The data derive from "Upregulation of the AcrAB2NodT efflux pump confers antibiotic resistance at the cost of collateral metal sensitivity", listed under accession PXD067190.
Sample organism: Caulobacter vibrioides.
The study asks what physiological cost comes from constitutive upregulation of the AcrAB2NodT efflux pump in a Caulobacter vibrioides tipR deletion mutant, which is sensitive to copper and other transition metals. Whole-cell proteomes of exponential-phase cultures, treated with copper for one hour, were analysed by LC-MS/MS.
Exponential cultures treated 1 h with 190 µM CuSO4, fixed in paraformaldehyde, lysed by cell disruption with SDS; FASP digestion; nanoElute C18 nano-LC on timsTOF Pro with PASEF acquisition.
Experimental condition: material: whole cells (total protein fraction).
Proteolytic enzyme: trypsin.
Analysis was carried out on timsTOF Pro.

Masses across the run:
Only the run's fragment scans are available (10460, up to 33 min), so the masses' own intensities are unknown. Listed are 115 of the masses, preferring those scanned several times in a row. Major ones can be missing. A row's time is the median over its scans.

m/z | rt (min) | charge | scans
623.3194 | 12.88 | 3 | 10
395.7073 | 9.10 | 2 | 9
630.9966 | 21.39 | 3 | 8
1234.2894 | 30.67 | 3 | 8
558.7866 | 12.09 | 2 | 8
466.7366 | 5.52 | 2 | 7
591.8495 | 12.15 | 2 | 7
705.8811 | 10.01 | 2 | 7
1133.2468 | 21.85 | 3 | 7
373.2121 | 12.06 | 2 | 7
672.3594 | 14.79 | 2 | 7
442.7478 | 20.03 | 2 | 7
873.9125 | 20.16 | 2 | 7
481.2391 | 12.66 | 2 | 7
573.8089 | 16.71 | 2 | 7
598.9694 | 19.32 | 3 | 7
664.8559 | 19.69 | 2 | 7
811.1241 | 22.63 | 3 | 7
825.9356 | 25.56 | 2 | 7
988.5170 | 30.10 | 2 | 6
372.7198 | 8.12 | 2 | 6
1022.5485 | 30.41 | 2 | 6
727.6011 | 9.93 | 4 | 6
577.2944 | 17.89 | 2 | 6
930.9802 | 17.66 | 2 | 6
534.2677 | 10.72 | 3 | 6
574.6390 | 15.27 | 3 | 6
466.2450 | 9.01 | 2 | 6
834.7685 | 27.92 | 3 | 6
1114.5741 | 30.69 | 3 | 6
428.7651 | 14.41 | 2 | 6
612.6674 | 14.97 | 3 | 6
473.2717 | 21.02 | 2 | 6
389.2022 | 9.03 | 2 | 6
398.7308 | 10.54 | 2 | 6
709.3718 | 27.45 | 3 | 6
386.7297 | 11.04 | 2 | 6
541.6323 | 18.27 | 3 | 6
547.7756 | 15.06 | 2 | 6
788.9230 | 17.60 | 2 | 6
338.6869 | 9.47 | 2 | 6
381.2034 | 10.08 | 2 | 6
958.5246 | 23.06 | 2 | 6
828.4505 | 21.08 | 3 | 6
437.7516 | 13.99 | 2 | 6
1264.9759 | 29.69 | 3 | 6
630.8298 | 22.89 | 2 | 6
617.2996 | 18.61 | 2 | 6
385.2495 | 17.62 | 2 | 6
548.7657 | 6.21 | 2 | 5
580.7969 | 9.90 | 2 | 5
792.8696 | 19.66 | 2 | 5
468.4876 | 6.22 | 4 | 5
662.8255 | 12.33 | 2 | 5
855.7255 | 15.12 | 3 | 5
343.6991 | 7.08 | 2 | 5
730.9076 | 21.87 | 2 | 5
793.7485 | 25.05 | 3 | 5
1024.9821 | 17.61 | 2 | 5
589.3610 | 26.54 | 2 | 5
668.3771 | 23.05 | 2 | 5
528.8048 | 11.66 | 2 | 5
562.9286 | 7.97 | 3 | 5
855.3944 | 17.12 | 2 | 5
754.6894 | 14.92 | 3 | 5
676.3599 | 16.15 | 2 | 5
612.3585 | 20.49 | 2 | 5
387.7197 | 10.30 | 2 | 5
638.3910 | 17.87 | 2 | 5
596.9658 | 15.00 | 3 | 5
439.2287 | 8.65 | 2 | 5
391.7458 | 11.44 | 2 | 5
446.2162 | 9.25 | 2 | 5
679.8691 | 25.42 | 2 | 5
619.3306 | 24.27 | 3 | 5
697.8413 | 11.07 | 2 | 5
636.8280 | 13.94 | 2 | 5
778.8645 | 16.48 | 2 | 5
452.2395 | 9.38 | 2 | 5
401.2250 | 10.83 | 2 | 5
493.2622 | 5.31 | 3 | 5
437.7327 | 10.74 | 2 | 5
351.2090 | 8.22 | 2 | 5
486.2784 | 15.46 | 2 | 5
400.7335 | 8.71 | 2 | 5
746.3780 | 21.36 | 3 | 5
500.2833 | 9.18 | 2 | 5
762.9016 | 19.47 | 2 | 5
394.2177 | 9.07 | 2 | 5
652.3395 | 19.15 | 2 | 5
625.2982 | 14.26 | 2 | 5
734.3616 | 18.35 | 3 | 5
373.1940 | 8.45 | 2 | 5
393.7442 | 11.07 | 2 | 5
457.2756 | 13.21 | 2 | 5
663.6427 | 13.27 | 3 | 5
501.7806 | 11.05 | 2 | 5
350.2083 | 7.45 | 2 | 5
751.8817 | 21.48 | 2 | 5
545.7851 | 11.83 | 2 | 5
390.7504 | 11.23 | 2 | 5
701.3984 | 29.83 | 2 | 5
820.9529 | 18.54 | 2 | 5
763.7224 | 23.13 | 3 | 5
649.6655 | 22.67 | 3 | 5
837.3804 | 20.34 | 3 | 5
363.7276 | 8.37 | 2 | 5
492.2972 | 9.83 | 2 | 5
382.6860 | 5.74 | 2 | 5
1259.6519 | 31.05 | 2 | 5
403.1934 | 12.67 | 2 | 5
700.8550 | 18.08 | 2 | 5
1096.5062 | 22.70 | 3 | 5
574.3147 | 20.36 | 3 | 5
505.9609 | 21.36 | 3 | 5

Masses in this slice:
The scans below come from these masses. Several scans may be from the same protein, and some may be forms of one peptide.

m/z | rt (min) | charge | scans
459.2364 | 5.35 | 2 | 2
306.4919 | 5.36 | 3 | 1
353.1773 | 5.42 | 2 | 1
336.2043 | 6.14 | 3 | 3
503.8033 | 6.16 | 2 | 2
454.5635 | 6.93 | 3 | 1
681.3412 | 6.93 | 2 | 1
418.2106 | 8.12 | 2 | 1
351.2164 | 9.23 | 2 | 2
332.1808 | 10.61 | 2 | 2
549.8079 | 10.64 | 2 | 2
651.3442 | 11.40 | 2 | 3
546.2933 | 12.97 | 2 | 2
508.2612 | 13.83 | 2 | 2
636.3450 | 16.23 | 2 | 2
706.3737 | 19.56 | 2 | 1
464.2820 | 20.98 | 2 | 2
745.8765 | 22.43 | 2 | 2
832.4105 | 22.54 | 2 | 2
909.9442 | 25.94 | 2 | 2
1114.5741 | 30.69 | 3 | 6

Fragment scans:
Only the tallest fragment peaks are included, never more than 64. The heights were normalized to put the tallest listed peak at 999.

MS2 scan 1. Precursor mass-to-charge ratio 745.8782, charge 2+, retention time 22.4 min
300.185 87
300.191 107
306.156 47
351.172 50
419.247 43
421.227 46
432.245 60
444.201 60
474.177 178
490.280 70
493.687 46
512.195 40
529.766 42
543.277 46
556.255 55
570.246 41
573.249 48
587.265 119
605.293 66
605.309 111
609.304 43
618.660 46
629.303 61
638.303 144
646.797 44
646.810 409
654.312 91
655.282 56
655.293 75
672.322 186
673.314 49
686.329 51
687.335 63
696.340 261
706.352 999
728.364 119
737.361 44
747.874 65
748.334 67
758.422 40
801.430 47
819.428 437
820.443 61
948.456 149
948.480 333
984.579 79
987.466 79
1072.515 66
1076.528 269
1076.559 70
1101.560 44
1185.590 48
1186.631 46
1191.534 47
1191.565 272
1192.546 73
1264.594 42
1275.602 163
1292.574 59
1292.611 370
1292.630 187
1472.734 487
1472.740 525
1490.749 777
Possible peptides:
- VVTDQELTDAIMR [0.99]
From: Trigger factor (tig, P0CAX0)
Assigned peaks: 706.352 (y(6)), 1490.749 (precursor), 819.428 (y(7)), 646.810 (y(11)++), 1292.611 (y(11)), 948.480 (y(8)), 1191.565 (y(10)), 1076.528 (y(9)), 696.340 (y(12)++), 672.322 (b(6)), 1275.602 (y(11)-NH3), 638.303 (y(11)-NH3++), 605.309 (y(5)), 300.191 (b(3)), 654.312 (b(6)-H2O), 655.293 (b(6)-NH3), 490.280 (y(4)), 1072.515 (b(10)), 687.335 (y(12)-H2O++), 1185.590 (b(11)), 306.156 (y(2)), 801.430 (y(7)-H2O), 543.277 (b(5)), 737.361 (precursor-NH3++), 419.247 (y(3)), 529.766 (y(9)-H2O++)

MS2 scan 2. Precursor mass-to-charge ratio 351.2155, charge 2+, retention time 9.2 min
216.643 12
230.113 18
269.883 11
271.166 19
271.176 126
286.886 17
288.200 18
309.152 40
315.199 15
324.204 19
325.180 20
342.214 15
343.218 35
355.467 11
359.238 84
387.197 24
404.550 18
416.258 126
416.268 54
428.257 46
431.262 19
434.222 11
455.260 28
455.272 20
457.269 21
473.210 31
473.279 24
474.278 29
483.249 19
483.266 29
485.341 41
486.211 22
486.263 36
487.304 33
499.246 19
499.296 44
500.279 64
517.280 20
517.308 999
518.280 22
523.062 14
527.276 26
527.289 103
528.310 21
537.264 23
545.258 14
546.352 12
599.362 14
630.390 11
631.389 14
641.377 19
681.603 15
Possible peptides:
- AITGAIR [0.99]
From: Fructose-1,6-bisphosphate aldolase (CC_3250, Q9A3F4)
Assigned peaks: 517.308 (y(5)), 271.176 (y(2)-NH3), 416.258 (y(4)), 359.238 (y(3)), 500.279 (y(5)-NH3), 499.296 (y(5)-H2O), 325.180 (b(4)-H2O), 230.113 (internal TGA), 288.200 (y(2)), 342.214 (precursor-H2O++), 630.390 (y(6))

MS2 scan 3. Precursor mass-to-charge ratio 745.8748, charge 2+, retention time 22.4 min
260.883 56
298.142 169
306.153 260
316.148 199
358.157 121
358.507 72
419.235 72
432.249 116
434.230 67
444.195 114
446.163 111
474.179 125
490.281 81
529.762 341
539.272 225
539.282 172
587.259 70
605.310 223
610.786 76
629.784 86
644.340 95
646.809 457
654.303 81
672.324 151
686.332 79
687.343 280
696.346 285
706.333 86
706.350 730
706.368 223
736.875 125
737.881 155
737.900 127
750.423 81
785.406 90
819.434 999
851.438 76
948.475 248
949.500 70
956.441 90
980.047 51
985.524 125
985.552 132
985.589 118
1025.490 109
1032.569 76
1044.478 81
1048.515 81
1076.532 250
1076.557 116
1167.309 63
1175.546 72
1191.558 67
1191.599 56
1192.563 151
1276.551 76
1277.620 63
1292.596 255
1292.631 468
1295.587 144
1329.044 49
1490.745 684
Same precursor as scan 1 and at about the same time. The peaks in common include that scan's y(6), y(7), y(8), y(9), y(10), y(11), y(11)++ and y(12)++.
Possible peptides:
- VVTDQELTDAIMR [0.99]
From: Trigger factor (tig, P0CAX0)
Assigned peaks: 819.434 (y(7)), 706.350 (y(6)), 1490.745 (precursor), 1292.631 (y(11)), 646.809 (y(11)++), 529.762 (y(9)-H2O++), 696.346 (y(12)++), 687.343 (y(12)-H2O++), 1076.532 (y(9)), 948.475 (y(8)), 605.310 (y(5)), 316.148 (internal VTD), 672.324 (b(6)), 474.179 (internal TDQE), 736.875 (precursor-H2O++), 785.406 (b(7)), 490.281 (y(4)), 654.303 (b(6)-H2O), 1191.558 (y(10))

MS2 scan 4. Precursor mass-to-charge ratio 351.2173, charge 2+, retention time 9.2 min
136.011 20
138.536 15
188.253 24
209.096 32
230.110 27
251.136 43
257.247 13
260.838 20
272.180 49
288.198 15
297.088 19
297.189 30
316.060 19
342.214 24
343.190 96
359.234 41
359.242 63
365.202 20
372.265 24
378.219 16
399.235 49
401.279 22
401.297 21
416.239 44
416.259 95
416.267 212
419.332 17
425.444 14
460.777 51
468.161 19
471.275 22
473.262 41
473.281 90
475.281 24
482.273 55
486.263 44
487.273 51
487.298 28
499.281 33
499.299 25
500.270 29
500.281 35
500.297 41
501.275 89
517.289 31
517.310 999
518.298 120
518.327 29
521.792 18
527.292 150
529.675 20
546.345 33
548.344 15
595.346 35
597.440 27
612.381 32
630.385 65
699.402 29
The same precursor as scan 2 and at about the same time. The peaks in common include that scan's y(2), y(3), y(4), y(5) and y(6).
Possible peptides:
- AITGAIR [0.99]
From: Fructose-1,6-bisphosphate aldolase (CC_3250, Q9A3F4)
Assigned peaks: 517.310 (y(5)), 343.190 (b(4)), 416.259 (y(4)), 630.385 (y(6)), 359.242 (y(3)), 399.235 (y(4)-NH3), 500.281 (y(5)-NH3), 612.381 (y(6)-H2O), 499.299 (y(5)-H2O), 342.214 (precursor-H2O++), 288.198 (y(2))

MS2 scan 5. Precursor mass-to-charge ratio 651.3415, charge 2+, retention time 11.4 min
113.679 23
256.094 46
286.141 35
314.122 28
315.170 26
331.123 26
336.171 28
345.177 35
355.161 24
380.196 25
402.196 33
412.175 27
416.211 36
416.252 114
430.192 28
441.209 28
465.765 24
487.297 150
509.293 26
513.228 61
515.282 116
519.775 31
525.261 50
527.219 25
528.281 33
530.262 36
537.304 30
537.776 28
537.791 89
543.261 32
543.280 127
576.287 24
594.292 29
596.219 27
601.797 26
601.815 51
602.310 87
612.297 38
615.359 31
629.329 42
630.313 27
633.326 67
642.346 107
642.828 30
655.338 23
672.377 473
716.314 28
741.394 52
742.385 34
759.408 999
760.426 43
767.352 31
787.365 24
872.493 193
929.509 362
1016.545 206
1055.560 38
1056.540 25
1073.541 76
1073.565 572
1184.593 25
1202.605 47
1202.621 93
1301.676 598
Possible peptides: no confident match

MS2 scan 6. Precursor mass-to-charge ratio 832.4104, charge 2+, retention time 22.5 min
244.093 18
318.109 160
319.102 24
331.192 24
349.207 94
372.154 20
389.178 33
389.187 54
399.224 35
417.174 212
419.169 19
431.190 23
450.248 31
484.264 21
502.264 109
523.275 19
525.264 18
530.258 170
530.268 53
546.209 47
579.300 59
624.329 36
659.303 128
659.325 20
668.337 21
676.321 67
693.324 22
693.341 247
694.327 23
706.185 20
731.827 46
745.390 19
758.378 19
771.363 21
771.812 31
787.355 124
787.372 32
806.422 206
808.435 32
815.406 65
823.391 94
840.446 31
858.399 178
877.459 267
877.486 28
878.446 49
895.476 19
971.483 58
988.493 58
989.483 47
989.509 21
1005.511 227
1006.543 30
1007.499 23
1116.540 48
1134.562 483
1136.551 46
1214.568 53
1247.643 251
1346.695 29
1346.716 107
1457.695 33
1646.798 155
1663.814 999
Possible peptides:
- MGEVIEQALNETTTK [0.99]
From: Trigger factor (tig, P0CAX0)
Assigned peaks: 1663.814 (precursor), 1134.562 (y(10)), 877.459 (y(8)), 1247.643 (y(11)), 693.341 (y(6)), 1005.511 (y(9)), 417.174 (b(4)), 806.422 (y(7)), 858.399 (b(8)), 318.109 (b(3)), 659.303 (b(6)), 502.264 (a(5)), 1346.716 (y(12)), 349.207 (y(3)), 676.321 (y(6)-NH3), 579.300 (y(5)), 988.493 (y(9)-NH3), 971.483 (b(9)), 389.187 (a(4)), 530.268 (b(5)), 1214.568 (b(11)), 1116.540 (y(10)-H2O), 624.329 (y(11)++), 399.224 (internal GEVI), 787.372 (b(7)), 450.248 (y(4)), 331.192 (y(3)-H2O), 758.378 (y(14)-NH3++), 244.093 (internal NE)

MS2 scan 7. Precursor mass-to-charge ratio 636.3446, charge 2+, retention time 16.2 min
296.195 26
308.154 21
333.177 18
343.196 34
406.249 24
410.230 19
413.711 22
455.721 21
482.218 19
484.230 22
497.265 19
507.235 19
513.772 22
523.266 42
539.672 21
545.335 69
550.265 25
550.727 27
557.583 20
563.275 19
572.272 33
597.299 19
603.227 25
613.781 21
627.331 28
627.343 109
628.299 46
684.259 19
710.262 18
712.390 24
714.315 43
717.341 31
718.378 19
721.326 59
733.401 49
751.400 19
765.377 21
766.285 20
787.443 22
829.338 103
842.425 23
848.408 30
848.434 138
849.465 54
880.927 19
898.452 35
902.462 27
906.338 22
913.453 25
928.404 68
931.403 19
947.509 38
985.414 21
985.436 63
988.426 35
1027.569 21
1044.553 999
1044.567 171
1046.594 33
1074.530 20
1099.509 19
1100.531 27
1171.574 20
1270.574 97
Possible peptides:
- QVPVDTSVIGEK [0.99]
From: Glutamate synthase [NADPH] large chain (CA606_16215, A0A290MPQ0)
Assigned peaks: 1044.553 (y(10)), 848.434 (y(8)), 627.343 (precursor-H2O++), 545.335 (y(5)), 733.401 (y(7)), 947.509 (y(9)), 296.195 (internal VPV), 406.249 (b(4)-H2O), 513.772 (y(10)-H2O++), 333.177 (y(3))

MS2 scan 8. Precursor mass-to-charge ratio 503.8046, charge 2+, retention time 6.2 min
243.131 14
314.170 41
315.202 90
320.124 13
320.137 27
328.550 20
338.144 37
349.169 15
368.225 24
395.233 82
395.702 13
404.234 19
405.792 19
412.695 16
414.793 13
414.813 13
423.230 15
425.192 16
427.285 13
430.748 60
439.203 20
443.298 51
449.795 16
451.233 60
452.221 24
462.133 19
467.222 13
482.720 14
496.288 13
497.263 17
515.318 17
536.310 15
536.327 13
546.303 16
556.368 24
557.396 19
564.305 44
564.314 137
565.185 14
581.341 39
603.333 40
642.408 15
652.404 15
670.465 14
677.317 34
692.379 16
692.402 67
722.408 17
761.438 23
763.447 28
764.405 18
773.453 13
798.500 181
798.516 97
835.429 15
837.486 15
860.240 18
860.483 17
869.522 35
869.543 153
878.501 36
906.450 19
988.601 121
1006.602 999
Possible peptides:
- HAELLKPAK [0.99]
From: Conserved hypothetical cytosolic protein (CCNA_03401, A0A0H3CET9)
Assigned peaks: 1006.602 (precursor), 869.543 (y(8)), 564.314 (b(5)), 798.516 (y(7)), 315.202 (y(3)), 395.233 (b(7)++), 692.402 (b(6)), 430.748 (b(8)++), 451.233 (b(4)), 443.298 (y(4)), 314.170 (internal AEL), 338.144 (b(3)), 320.137 (b(3)-H2O), 860.483 (b(8)), 546.303 (b(5)-H2O), 423.230 (a(4))

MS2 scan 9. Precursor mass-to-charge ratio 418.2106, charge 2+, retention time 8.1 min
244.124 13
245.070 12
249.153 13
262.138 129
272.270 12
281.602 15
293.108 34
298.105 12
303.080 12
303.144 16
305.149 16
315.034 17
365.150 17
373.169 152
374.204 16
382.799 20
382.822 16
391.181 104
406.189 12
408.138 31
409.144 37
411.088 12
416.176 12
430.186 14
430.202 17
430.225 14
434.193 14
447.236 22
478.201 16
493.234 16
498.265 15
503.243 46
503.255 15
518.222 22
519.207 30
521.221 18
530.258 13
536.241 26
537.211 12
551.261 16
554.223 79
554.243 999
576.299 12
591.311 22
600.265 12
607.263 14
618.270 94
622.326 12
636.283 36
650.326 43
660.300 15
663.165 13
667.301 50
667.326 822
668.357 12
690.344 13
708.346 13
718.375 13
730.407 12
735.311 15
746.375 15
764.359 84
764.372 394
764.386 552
Possible peptides:
- APIYEDK [0.99]
From: Trigger factor (tig, P0CAX0)
Assigned peaks: 554.243 (y(4)), 667.326 (y(5)), 764.386 (y(6)), 373.169 (y(3)-H2O), 262.138 (y(2)), 391.181 (y(3)), 618.270 (internal PIYED), 408.138 (internal YED), 521.221 (internal IYED), 374.204 (internal PIY), 746.375 (y(6)-H2O), 537.211 (y(4)-NH3)

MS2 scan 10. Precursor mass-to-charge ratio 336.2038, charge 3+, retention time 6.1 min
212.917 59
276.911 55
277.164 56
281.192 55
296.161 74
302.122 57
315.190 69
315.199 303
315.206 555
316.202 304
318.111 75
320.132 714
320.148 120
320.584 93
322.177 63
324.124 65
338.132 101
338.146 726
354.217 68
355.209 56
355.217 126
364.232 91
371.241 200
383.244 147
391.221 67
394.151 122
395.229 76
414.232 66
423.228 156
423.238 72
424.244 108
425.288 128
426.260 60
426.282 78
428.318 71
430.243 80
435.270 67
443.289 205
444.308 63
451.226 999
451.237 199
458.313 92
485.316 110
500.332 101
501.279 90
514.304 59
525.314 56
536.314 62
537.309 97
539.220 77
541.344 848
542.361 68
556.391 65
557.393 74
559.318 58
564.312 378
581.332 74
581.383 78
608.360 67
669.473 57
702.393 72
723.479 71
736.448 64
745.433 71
The same neutral mass as scan 8, in a different charge state and at about the same time. The peaks in common include that scan's b(3), b(4), b(5), b(7)++, y(3) and y(4).
Possible peptides:
- HAELLKPAK [0.98]
From: Conserved hypothetical cytosolic protein (CCNA_03401, A0A0H3CET9)
Assigned peaks: 451.226 (b(4)), 338.146 (b(3)), 320.132 (b(3)-H2O), 315.206 (y(3)), 564.312 (b(5)), 443.289 (y(4)), 425.288 (y(4)-H2O), 395.229 (b(7)++), 435.270 (y(8)++), 556.391 (y(5)), 536.314 (a(5)), 669.473 (y(6))

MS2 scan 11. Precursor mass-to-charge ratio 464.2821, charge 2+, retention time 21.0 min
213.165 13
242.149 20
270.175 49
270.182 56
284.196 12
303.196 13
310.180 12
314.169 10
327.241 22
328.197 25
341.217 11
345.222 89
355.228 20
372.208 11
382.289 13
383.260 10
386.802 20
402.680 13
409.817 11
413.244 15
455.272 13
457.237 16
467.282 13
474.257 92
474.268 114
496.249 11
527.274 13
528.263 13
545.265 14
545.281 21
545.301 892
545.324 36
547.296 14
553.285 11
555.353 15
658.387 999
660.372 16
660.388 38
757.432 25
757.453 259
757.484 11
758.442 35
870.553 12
Possible peptides:
- GLVLAEIGR [0.99]
From: Trigger factor (tig, P0CAX0)
Assigned peaks: 658.387 (y(6)), 545.301 (y(5)), 757.453 (y(7)), 474.268 (y(4)), 345.222 (y(3)), 270.182 (b(3)), 328.197 (y(3)-NH3), 457.237 (y(4)-NH3), 455.272 (precursor-H2O++), 284.196 (internal VLA), 870.553 (y(8)), 314.169 (internal LAE), 383.260 (b(4))

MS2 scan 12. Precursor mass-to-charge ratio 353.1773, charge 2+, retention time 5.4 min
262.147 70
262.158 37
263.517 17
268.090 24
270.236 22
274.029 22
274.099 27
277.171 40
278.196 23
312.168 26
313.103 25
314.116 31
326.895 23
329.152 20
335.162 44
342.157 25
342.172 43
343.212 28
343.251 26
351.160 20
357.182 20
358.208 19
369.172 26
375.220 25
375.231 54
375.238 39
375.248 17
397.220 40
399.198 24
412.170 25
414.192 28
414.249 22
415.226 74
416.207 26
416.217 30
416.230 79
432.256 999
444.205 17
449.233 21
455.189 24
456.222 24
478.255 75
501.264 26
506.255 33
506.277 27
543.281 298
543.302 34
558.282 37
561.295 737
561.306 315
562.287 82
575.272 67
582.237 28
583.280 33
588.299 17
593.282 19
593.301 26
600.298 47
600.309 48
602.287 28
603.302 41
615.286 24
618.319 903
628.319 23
Possible peptides:
- SGEGLSR [0.99]
From: Trigger factor (tig, P0CAX0)
Assigned peaks: 432.256 (y(4)), 618.319 (y(6)), 561.295 (y(5)), 543.281 (y(5)-H2O), 415.226 (y(4)-NH3), 262.147 (y(2)), 600.309 (y(6)-H2O), 375.238 (y(3)), 274.099 (b(3)), 414.249 (y(4)-H2O), 358.208 (y(3)-NH3), 444.205 (b(5))

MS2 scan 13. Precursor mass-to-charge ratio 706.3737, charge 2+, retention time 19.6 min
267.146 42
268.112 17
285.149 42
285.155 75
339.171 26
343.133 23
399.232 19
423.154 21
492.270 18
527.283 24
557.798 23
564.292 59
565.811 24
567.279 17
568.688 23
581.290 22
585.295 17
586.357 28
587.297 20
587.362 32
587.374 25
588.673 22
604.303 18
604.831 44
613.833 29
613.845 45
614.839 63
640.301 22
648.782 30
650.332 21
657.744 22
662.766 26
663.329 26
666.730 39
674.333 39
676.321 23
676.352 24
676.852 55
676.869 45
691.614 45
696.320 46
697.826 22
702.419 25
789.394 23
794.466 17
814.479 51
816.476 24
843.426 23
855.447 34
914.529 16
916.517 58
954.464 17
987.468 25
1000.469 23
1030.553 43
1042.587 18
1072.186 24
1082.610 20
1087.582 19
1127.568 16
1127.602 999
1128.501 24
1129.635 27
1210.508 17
Possible peptides:
- NAVPDTLDAQIVR [0.90]
From: Glutamate synthase [NADPH] large chain (CA606_16215, A0A290MPQ0)
Assigned peaks: 1127.602 (y(10)), 285.155 (b(3)), 814.479 (y(7)), 613.845 (y(11)++), 604.831 (y(11)-H2O++), 1030.553 (y(9)), 267.146 (b(3)-H2O), 586.357 (y(5)), 399.232 (y(7)-NH3++)

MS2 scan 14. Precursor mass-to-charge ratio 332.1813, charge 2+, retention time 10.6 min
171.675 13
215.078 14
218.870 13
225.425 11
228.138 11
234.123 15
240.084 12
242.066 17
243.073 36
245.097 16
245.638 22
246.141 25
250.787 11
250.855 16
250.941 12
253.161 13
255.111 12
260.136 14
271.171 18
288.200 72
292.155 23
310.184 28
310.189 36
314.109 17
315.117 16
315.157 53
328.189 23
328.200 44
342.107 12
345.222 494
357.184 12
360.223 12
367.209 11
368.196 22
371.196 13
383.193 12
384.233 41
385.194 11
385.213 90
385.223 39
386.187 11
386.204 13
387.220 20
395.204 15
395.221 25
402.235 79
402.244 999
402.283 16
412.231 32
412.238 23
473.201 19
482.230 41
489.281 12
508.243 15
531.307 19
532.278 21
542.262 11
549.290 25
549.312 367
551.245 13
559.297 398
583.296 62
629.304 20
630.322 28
Possible peptides: no peptide assigned

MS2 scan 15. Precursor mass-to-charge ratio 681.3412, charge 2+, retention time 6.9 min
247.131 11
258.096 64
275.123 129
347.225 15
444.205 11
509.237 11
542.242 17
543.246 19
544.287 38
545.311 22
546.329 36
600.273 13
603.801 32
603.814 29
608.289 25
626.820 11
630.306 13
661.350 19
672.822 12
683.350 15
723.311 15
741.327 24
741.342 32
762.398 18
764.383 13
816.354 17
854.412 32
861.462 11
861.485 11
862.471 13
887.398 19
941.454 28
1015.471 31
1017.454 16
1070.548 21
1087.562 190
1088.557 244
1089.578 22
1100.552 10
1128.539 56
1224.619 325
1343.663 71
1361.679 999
Possible peptides:
- HHPEVTDAQISK [0.99]
From: Conserved hypothetical cytosolic protein (CCNA_03401, A0A0H3CET9)
Assigned peaks: 1361.679 (precursor), 1224.619 (y(11)), 1088.557 (y(10) isotope), 1087.562 (y(10)), 275.123 (b(2)), 1128.539 (b(10)), 544.287 (y(10)++), 546.329 (y(5)), 1015.471 (b(9)), 603.814 (y(11)-H2O++), 608.289 (b(11)++), 1070.548 (y(10)-NH3), 887.398 (b(8)), 661.350 (y(6)), 762.398 (y(7)), 542.242 (internal PEVTD), 816.354 (b(7)), 347.225 (y(3)), 672.822 (precursor-NH3++), 444.205 (b(8)++), 861.462 (y(8)), 247.131 (a(2)), 1100.552 (a(10))

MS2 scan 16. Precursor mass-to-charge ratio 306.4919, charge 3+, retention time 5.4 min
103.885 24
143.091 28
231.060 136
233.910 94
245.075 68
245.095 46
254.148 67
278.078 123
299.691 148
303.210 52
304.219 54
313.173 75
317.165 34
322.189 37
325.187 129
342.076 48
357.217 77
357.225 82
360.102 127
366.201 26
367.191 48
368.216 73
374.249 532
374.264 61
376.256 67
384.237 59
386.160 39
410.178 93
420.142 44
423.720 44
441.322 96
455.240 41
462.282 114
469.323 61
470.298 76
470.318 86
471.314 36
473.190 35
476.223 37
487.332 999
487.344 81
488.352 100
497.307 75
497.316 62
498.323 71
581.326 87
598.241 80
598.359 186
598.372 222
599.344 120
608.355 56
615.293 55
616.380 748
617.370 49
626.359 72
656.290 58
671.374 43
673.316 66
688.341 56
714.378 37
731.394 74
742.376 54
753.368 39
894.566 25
Possible peptides:
- ADDELAKR [0.99]
From: Trigger factor (tig, P0CAX0)
Assigned peaks: 487.332 (y(4)), 616.380 (y(5)), 374.249 (y(3)), 598.372 (y(5)-H2O), 299.691 (y(5)-H2O++), 231.060 (internal DD), 360.102 (internal DDE), 599.344 (y(5)-NH3), 470.318 (y(4)-NH3), 357.225 (y(3)-NH3), 731.394 (y(6)), 245.075 (internal DE), 469.323 (y(4)-H2O), 303.210 (y(2)), 423.720 (y(7)++), 714.378 (y(6)-NH3), 366.201 (y(6)++)

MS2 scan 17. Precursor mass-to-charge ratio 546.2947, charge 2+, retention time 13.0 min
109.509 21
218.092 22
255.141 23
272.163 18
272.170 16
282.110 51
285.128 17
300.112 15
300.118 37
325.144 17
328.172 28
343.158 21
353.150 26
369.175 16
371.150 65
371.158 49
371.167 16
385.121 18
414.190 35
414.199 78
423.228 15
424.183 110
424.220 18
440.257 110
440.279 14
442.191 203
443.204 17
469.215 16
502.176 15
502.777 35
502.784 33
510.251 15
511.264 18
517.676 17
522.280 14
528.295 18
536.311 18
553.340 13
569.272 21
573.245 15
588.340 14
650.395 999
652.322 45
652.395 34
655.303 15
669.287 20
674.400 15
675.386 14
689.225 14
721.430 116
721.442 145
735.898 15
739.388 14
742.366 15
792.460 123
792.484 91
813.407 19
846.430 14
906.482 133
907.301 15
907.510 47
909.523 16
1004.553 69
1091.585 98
Possible peptides:
- SPDAAPLPAPR [0.99]
From: Aspartate-semialdehyde dehydrogenase (asd, A0A2S1B7Q7)
Assigned peaks: 650.395 (y(6)), 442.191 (b(5)), 721.430 (y(7)), 424.183 (b(5)-H2O), 440.257 (y(4)), 1091.585 (precursor), 792.484 (y(8)), 414.199 (a(5)), 1004.553 (y(10)), 282.110 (b(3)-H2O), 371.158 (b(4)), 907.510 (y(9)), 652.322 (b(7)), 300.118 (b(3)), 502.777 (y(10)++), 353.150 (b(4)-H2O), 255.141 (y(2)-NH3), 343.158 (a(4)), 536.311 (y(5)-NH3), 272.170 (y(2)), 423.228 (y(4)-NH3), 553.340 (y(5))

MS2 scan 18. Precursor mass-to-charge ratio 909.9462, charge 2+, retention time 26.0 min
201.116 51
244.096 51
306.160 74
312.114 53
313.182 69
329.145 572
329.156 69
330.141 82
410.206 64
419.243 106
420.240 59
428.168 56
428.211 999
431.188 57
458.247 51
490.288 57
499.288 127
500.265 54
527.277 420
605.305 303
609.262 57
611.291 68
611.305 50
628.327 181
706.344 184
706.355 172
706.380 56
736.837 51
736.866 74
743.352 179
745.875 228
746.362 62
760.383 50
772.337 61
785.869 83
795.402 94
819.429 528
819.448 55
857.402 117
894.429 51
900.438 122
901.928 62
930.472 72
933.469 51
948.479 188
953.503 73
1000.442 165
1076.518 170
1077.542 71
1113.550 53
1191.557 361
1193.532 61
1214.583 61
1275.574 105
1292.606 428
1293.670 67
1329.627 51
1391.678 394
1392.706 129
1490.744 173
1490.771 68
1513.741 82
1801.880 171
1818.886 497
Relative to scan 1, this peptide measures about 328.14 Da heavier. Recurring here: scan 1's y(2), y(3), y(4), y(5), y(6), y(8), y(10) and y(11). Shifted by that mass: that scan's b(3) to 628.327 (b(6) here), b(6) to 1000.442 (b(9) here), b(11) to 1513.741 (b(14) here).
Possible peptides:
- NDVVVTDQELTDAIMR [0.99]
From: Trigger factor (tig, P0CAX0)
Assigned peaks: 428.211 (b(4)), 329.145 (b(3)), 1818.886 (precursor), 1292.606 (y(11)), 527.277 (b(5)), 1391.678 (y(12)), 1191.557 (y(10)), 605.305 (y(5)), 745.875 (y(13)++), 948.479 (y(8)), 628.327 (b(6)), 743.352 (b(7)), 1490.744 (y(13)), 706.355 (y(6)), 1000.442 (b(9)), 499.288 (a(5)), 419.243 (y(3)), 1275.574 (y(11)-NH3), 795.402 (y(14)++), 1513.741 (b(14)), 306.160 (y(2)), 736.866 (y(13)-H2O++), 930.472 (y(8)-H2O), 410.206 (b(4)-H2O), 1214.583 (b(11)), 490.288 (y(4)), 819.448 (y(7)), 312.114 (b(3)-NH3), 1113.550 (b(10)), 1329.627 (b(12)), 611.305 (b(6)-NH3)

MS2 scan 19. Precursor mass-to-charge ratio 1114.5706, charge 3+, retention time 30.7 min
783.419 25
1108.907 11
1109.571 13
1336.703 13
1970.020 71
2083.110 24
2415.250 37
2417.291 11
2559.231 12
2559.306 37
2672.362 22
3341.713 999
Possible peptides:
- AEGAELVLGSGQFIPGFEDQLVGAKPGDDVVVK [0.60]
From: Trigger factor (tig, P0CAX0), if the peptide is right
Assigned peaks: 3341.713 (precursor), 1970.020 (y(19)), 2415.250 (y(23)), 2559.306 (y(25)), 783.419 (b(8)), 2083.110 (y(20)), 2672.362 (y(26)), 1336.703 (y(26)++), 1108.907 (precursor-NH3+++)

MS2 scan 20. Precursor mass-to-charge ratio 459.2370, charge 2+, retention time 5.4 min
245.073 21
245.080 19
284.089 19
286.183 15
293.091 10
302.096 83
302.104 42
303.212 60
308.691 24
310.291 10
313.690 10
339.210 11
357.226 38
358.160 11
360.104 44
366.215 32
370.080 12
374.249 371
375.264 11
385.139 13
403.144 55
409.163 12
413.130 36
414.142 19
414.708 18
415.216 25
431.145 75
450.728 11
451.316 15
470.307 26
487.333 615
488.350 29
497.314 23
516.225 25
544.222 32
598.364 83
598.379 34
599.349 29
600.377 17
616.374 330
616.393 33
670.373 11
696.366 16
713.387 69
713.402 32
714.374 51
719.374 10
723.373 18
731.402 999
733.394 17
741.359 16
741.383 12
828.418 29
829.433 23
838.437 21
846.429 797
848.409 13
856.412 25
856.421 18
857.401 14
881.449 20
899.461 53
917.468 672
Same neutral mass as scan 16, in a different charge state and at about the same time. Recurring here: scan 16's y(2), y(3), y(4), y(5) and y(6).
Possible peptides:
- ADDELAKR [0.99]
From: Trigger factor (tig, P0CAX0)
Assigned peaks: 731.402 (y(6)), 846.429 (y(7)), 917.468 (precursor), 487.333 (y(4)), 374.249 (y(3)), 616.374 (y(5)), 302.096 (b(3)), 598.364 (y(5)-H2O), 713.387 (y(6)-H2O), 303.212 (y(2)), 714.374 (y(6)-NH3), 360.104 (internal DDE), 357.226 (y(3)-NH3), 413.130 (b(4)-H2O), 544.222 (b(5)), 599.349 (y(5)-NH3), 828.418 (y(7)-H2O), 470.307 (y(4)-NH3), 516.225 (a(5)), 308.691 (y(5)++), 284.089 (b(3)-H2O), 414.708 (y(7)-H2O++), 286.183 (y(2)-NH3), 358.160 (internal DEL)

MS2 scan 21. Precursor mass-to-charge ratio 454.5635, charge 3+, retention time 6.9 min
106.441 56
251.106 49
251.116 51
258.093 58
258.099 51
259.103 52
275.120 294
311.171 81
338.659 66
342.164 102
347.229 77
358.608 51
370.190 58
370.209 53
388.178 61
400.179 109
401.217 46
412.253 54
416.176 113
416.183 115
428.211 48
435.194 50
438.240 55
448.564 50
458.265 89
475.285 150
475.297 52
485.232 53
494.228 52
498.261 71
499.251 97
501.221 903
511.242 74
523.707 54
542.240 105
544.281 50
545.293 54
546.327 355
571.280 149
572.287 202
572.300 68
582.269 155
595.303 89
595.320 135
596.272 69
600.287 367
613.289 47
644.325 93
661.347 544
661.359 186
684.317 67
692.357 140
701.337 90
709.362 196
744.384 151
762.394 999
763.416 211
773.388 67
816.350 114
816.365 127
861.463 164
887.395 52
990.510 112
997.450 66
The same neutral mass as scan 15, at another charge and at about the same time. The peaks in common include that scan's b(7), b(8), y(3), y(5), y(6), y(7), y(8) and y(10)++.
Possible peptides:
- HHPEVTDAQISK [0.99]
From: Conserved hypothetical cytosolic protein (CCNA_03401, A0A0H3CET9)
Assigned peaks: 762.394 (y(7)), 501.221 (b(4)), 661.347 (y(6)), 600.287 (b(5)), 546.327 (y(5)), 275.120 (b(2)), 861.463 (y(8)), 582.269 (b(5)-H2O), 744.384 (y(7)-H2O), 475.285 (y(4)), 816.365 (b(7)), 416.176 (internal TDAQ), 990.510 (y(9)), 542.240 (internal PEVTD), 342.164 (b(6)-H2O++), 644.325 (y(6)-NH3), 701.337 (b(6)), 458.265 (y(4)-NH3), 347.229 (y(3)), 997.450 (b(9)-H2O), 887.395 (b(8)), 251.116 (b(4)++), 448.564 (precursor-H2O+++), 435.194 (b(8)-H2O++), 544.281 (y(10)++), 428.211 (internal DAQI)

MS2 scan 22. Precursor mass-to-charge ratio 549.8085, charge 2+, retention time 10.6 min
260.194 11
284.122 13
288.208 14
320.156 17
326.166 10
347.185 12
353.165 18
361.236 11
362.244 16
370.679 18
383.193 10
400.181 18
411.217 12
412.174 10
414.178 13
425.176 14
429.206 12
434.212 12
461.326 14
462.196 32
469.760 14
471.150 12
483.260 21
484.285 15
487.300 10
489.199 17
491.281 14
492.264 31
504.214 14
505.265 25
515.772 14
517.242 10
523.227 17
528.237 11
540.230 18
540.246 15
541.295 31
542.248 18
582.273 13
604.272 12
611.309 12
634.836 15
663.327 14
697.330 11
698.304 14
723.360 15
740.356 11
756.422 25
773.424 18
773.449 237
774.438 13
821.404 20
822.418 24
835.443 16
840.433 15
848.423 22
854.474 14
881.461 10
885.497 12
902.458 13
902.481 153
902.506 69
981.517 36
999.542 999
Possible peptides:
- VPEGQQVTLK [0.99]
From: Ubiquinol-cytochrome c reductase iron-sulfur subunit (CCNA_00505, A0A0H3C5K1)
Assigned peaks: 999.542 (y(9)), 773.449 (y(7)), 902.506 (y(8)), 981.517 (y(9)-H2O), 541.295 (precursor-NH3++), 756.422 (y(7)-NH3), 821.404 (b(8)-H2O), 491.281 (y(9)-H2O++), 284.122 (internal PEG), 260.194 (y(2)), 383.193 (b(4)), 326.166 (b(3))

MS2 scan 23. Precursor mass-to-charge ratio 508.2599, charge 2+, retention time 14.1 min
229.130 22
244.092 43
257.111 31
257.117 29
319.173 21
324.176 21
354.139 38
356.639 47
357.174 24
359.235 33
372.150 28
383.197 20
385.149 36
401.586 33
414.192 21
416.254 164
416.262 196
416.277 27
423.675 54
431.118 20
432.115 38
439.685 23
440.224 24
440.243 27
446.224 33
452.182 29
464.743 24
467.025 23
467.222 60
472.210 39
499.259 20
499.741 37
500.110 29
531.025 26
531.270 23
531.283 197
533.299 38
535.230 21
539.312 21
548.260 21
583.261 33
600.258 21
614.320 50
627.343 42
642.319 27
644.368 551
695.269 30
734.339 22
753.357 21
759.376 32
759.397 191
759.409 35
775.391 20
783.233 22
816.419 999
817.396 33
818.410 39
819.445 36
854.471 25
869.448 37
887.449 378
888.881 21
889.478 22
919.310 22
Possible peptides:
- GAAGDLDGLAR [0.99]
From: Aspartate-semialdehyde dehydrogenase (asd, A0A2S1B7Q7)
Assigned peaks: 816.419 (y(8)), 644.368 (y(6)), 887.449 (y(9)), 531.283 (y(5)), 416.262 (y(4)), 759.397 (y(7)), 467.222 (b(6)-H2O), 244.092 (internal AGD), 627.343 (y(6)-NH3), 354.139 (b(5)-H2O), 499.741 (precursor-NH3++), 869.448 (y(9)-H2O), 359.235 (y(3)), 372.150 (b(5)), 357.174 (internal AGDL), 229.130 (y(2)-NH3), 600.258 (b(7)), 499.259 (precursor-H2O++)

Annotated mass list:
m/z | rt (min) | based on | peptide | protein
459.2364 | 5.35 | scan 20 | ADDELAKR | tig
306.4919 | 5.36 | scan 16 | ADDELAKR | tig
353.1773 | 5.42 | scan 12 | SGEGLSR | tig
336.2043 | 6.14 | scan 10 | HAELLKPAK | Conserved hypothetical cytosolic protein (A0A0H3CET9)
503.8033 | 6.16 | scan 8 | HAELLKPAK | Conserved hypothetical cytosolic protein (A0A0H3CET9)
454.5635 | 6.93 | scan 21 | HHPEVTDAQISK | Conserved hypothetical cytosolic protein (A0A0H3CET9)
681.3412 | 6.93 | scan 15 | HHPEVTDAQISK | Conserved hypothetical cytosolic protein (A0A0H3CET9)
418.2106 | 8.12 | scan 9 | APIYEDK | tig
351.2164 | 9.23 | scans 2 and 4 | AITGAIR | Fructose-1,6-bisphosphate aldolase (Q9A3F4)
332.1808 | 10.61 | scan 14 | not assigned | -
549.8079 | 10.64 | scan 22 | VPEGQQVTLK | Ubiquinol-cytochrome c reductase iron-sulfur subunit (A0A0H3C5K1)
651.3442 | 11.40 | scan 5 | not assigned | -
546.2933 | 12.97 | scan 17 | SPDAAPLPAPR | asd
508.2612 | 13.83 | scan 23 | GAAGDLDGLAR | asd
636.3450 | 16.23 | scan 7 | QVPVDTSVIGEK | Glutamate synthase [NADPH] large chain (A0A290MPQ0)
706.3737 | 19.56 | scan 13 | NAVPDTLDAQIVR | Glutamate synthase [NADPH] large chain (A0A290MPQ0)
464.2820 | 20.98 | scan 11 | GLVLAEIGR | tig
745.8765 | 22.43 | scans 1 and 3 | VVTDQELTDAIMR | tig
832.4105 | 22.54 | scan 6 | MGEVIEQALNETTTK | tig
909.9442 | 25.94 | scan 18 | NDVVVTDQELTDAIMR | tig
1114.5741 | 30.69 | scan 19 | AEGAELVLGSGQFIPGFEDQLVGAKPGDDVVVK (uncertain) | tig, if the peptide is right

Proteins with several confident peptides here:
- Scans 1, 3, 6, 9, 11, 12, 16, 18 and 20: 7 peptides of Trigger factor (tig, P0CAX0). These scans cover residues 7-13, 63-77, 256-263, 360-368, 370-385 and 413-419 of its 452 residues. Scan 19 may belong here too.
- Scans 7 and 13: 2 peptides of Glutamate synthase [NADPH] large chain (CA606_16215, A0A290MPQ0). These scans cover residues 137-148 and 1233-1245 of its 1507 residues.
- Scans 8, 10, 15 and 21: 2 peptides of Conserved hypothetical cytosolic protein (CCNA_03401, A0A0H3CET9). These scans cover residues 82-90 and 114-125 of its 237 residues.
- Scans 17 and 23: 2 peptides of Aspartate-semialdehyde dehydrogenase (asd, A0A2S1B7Q7). These scans cover residues 184-205 of its 348 residues.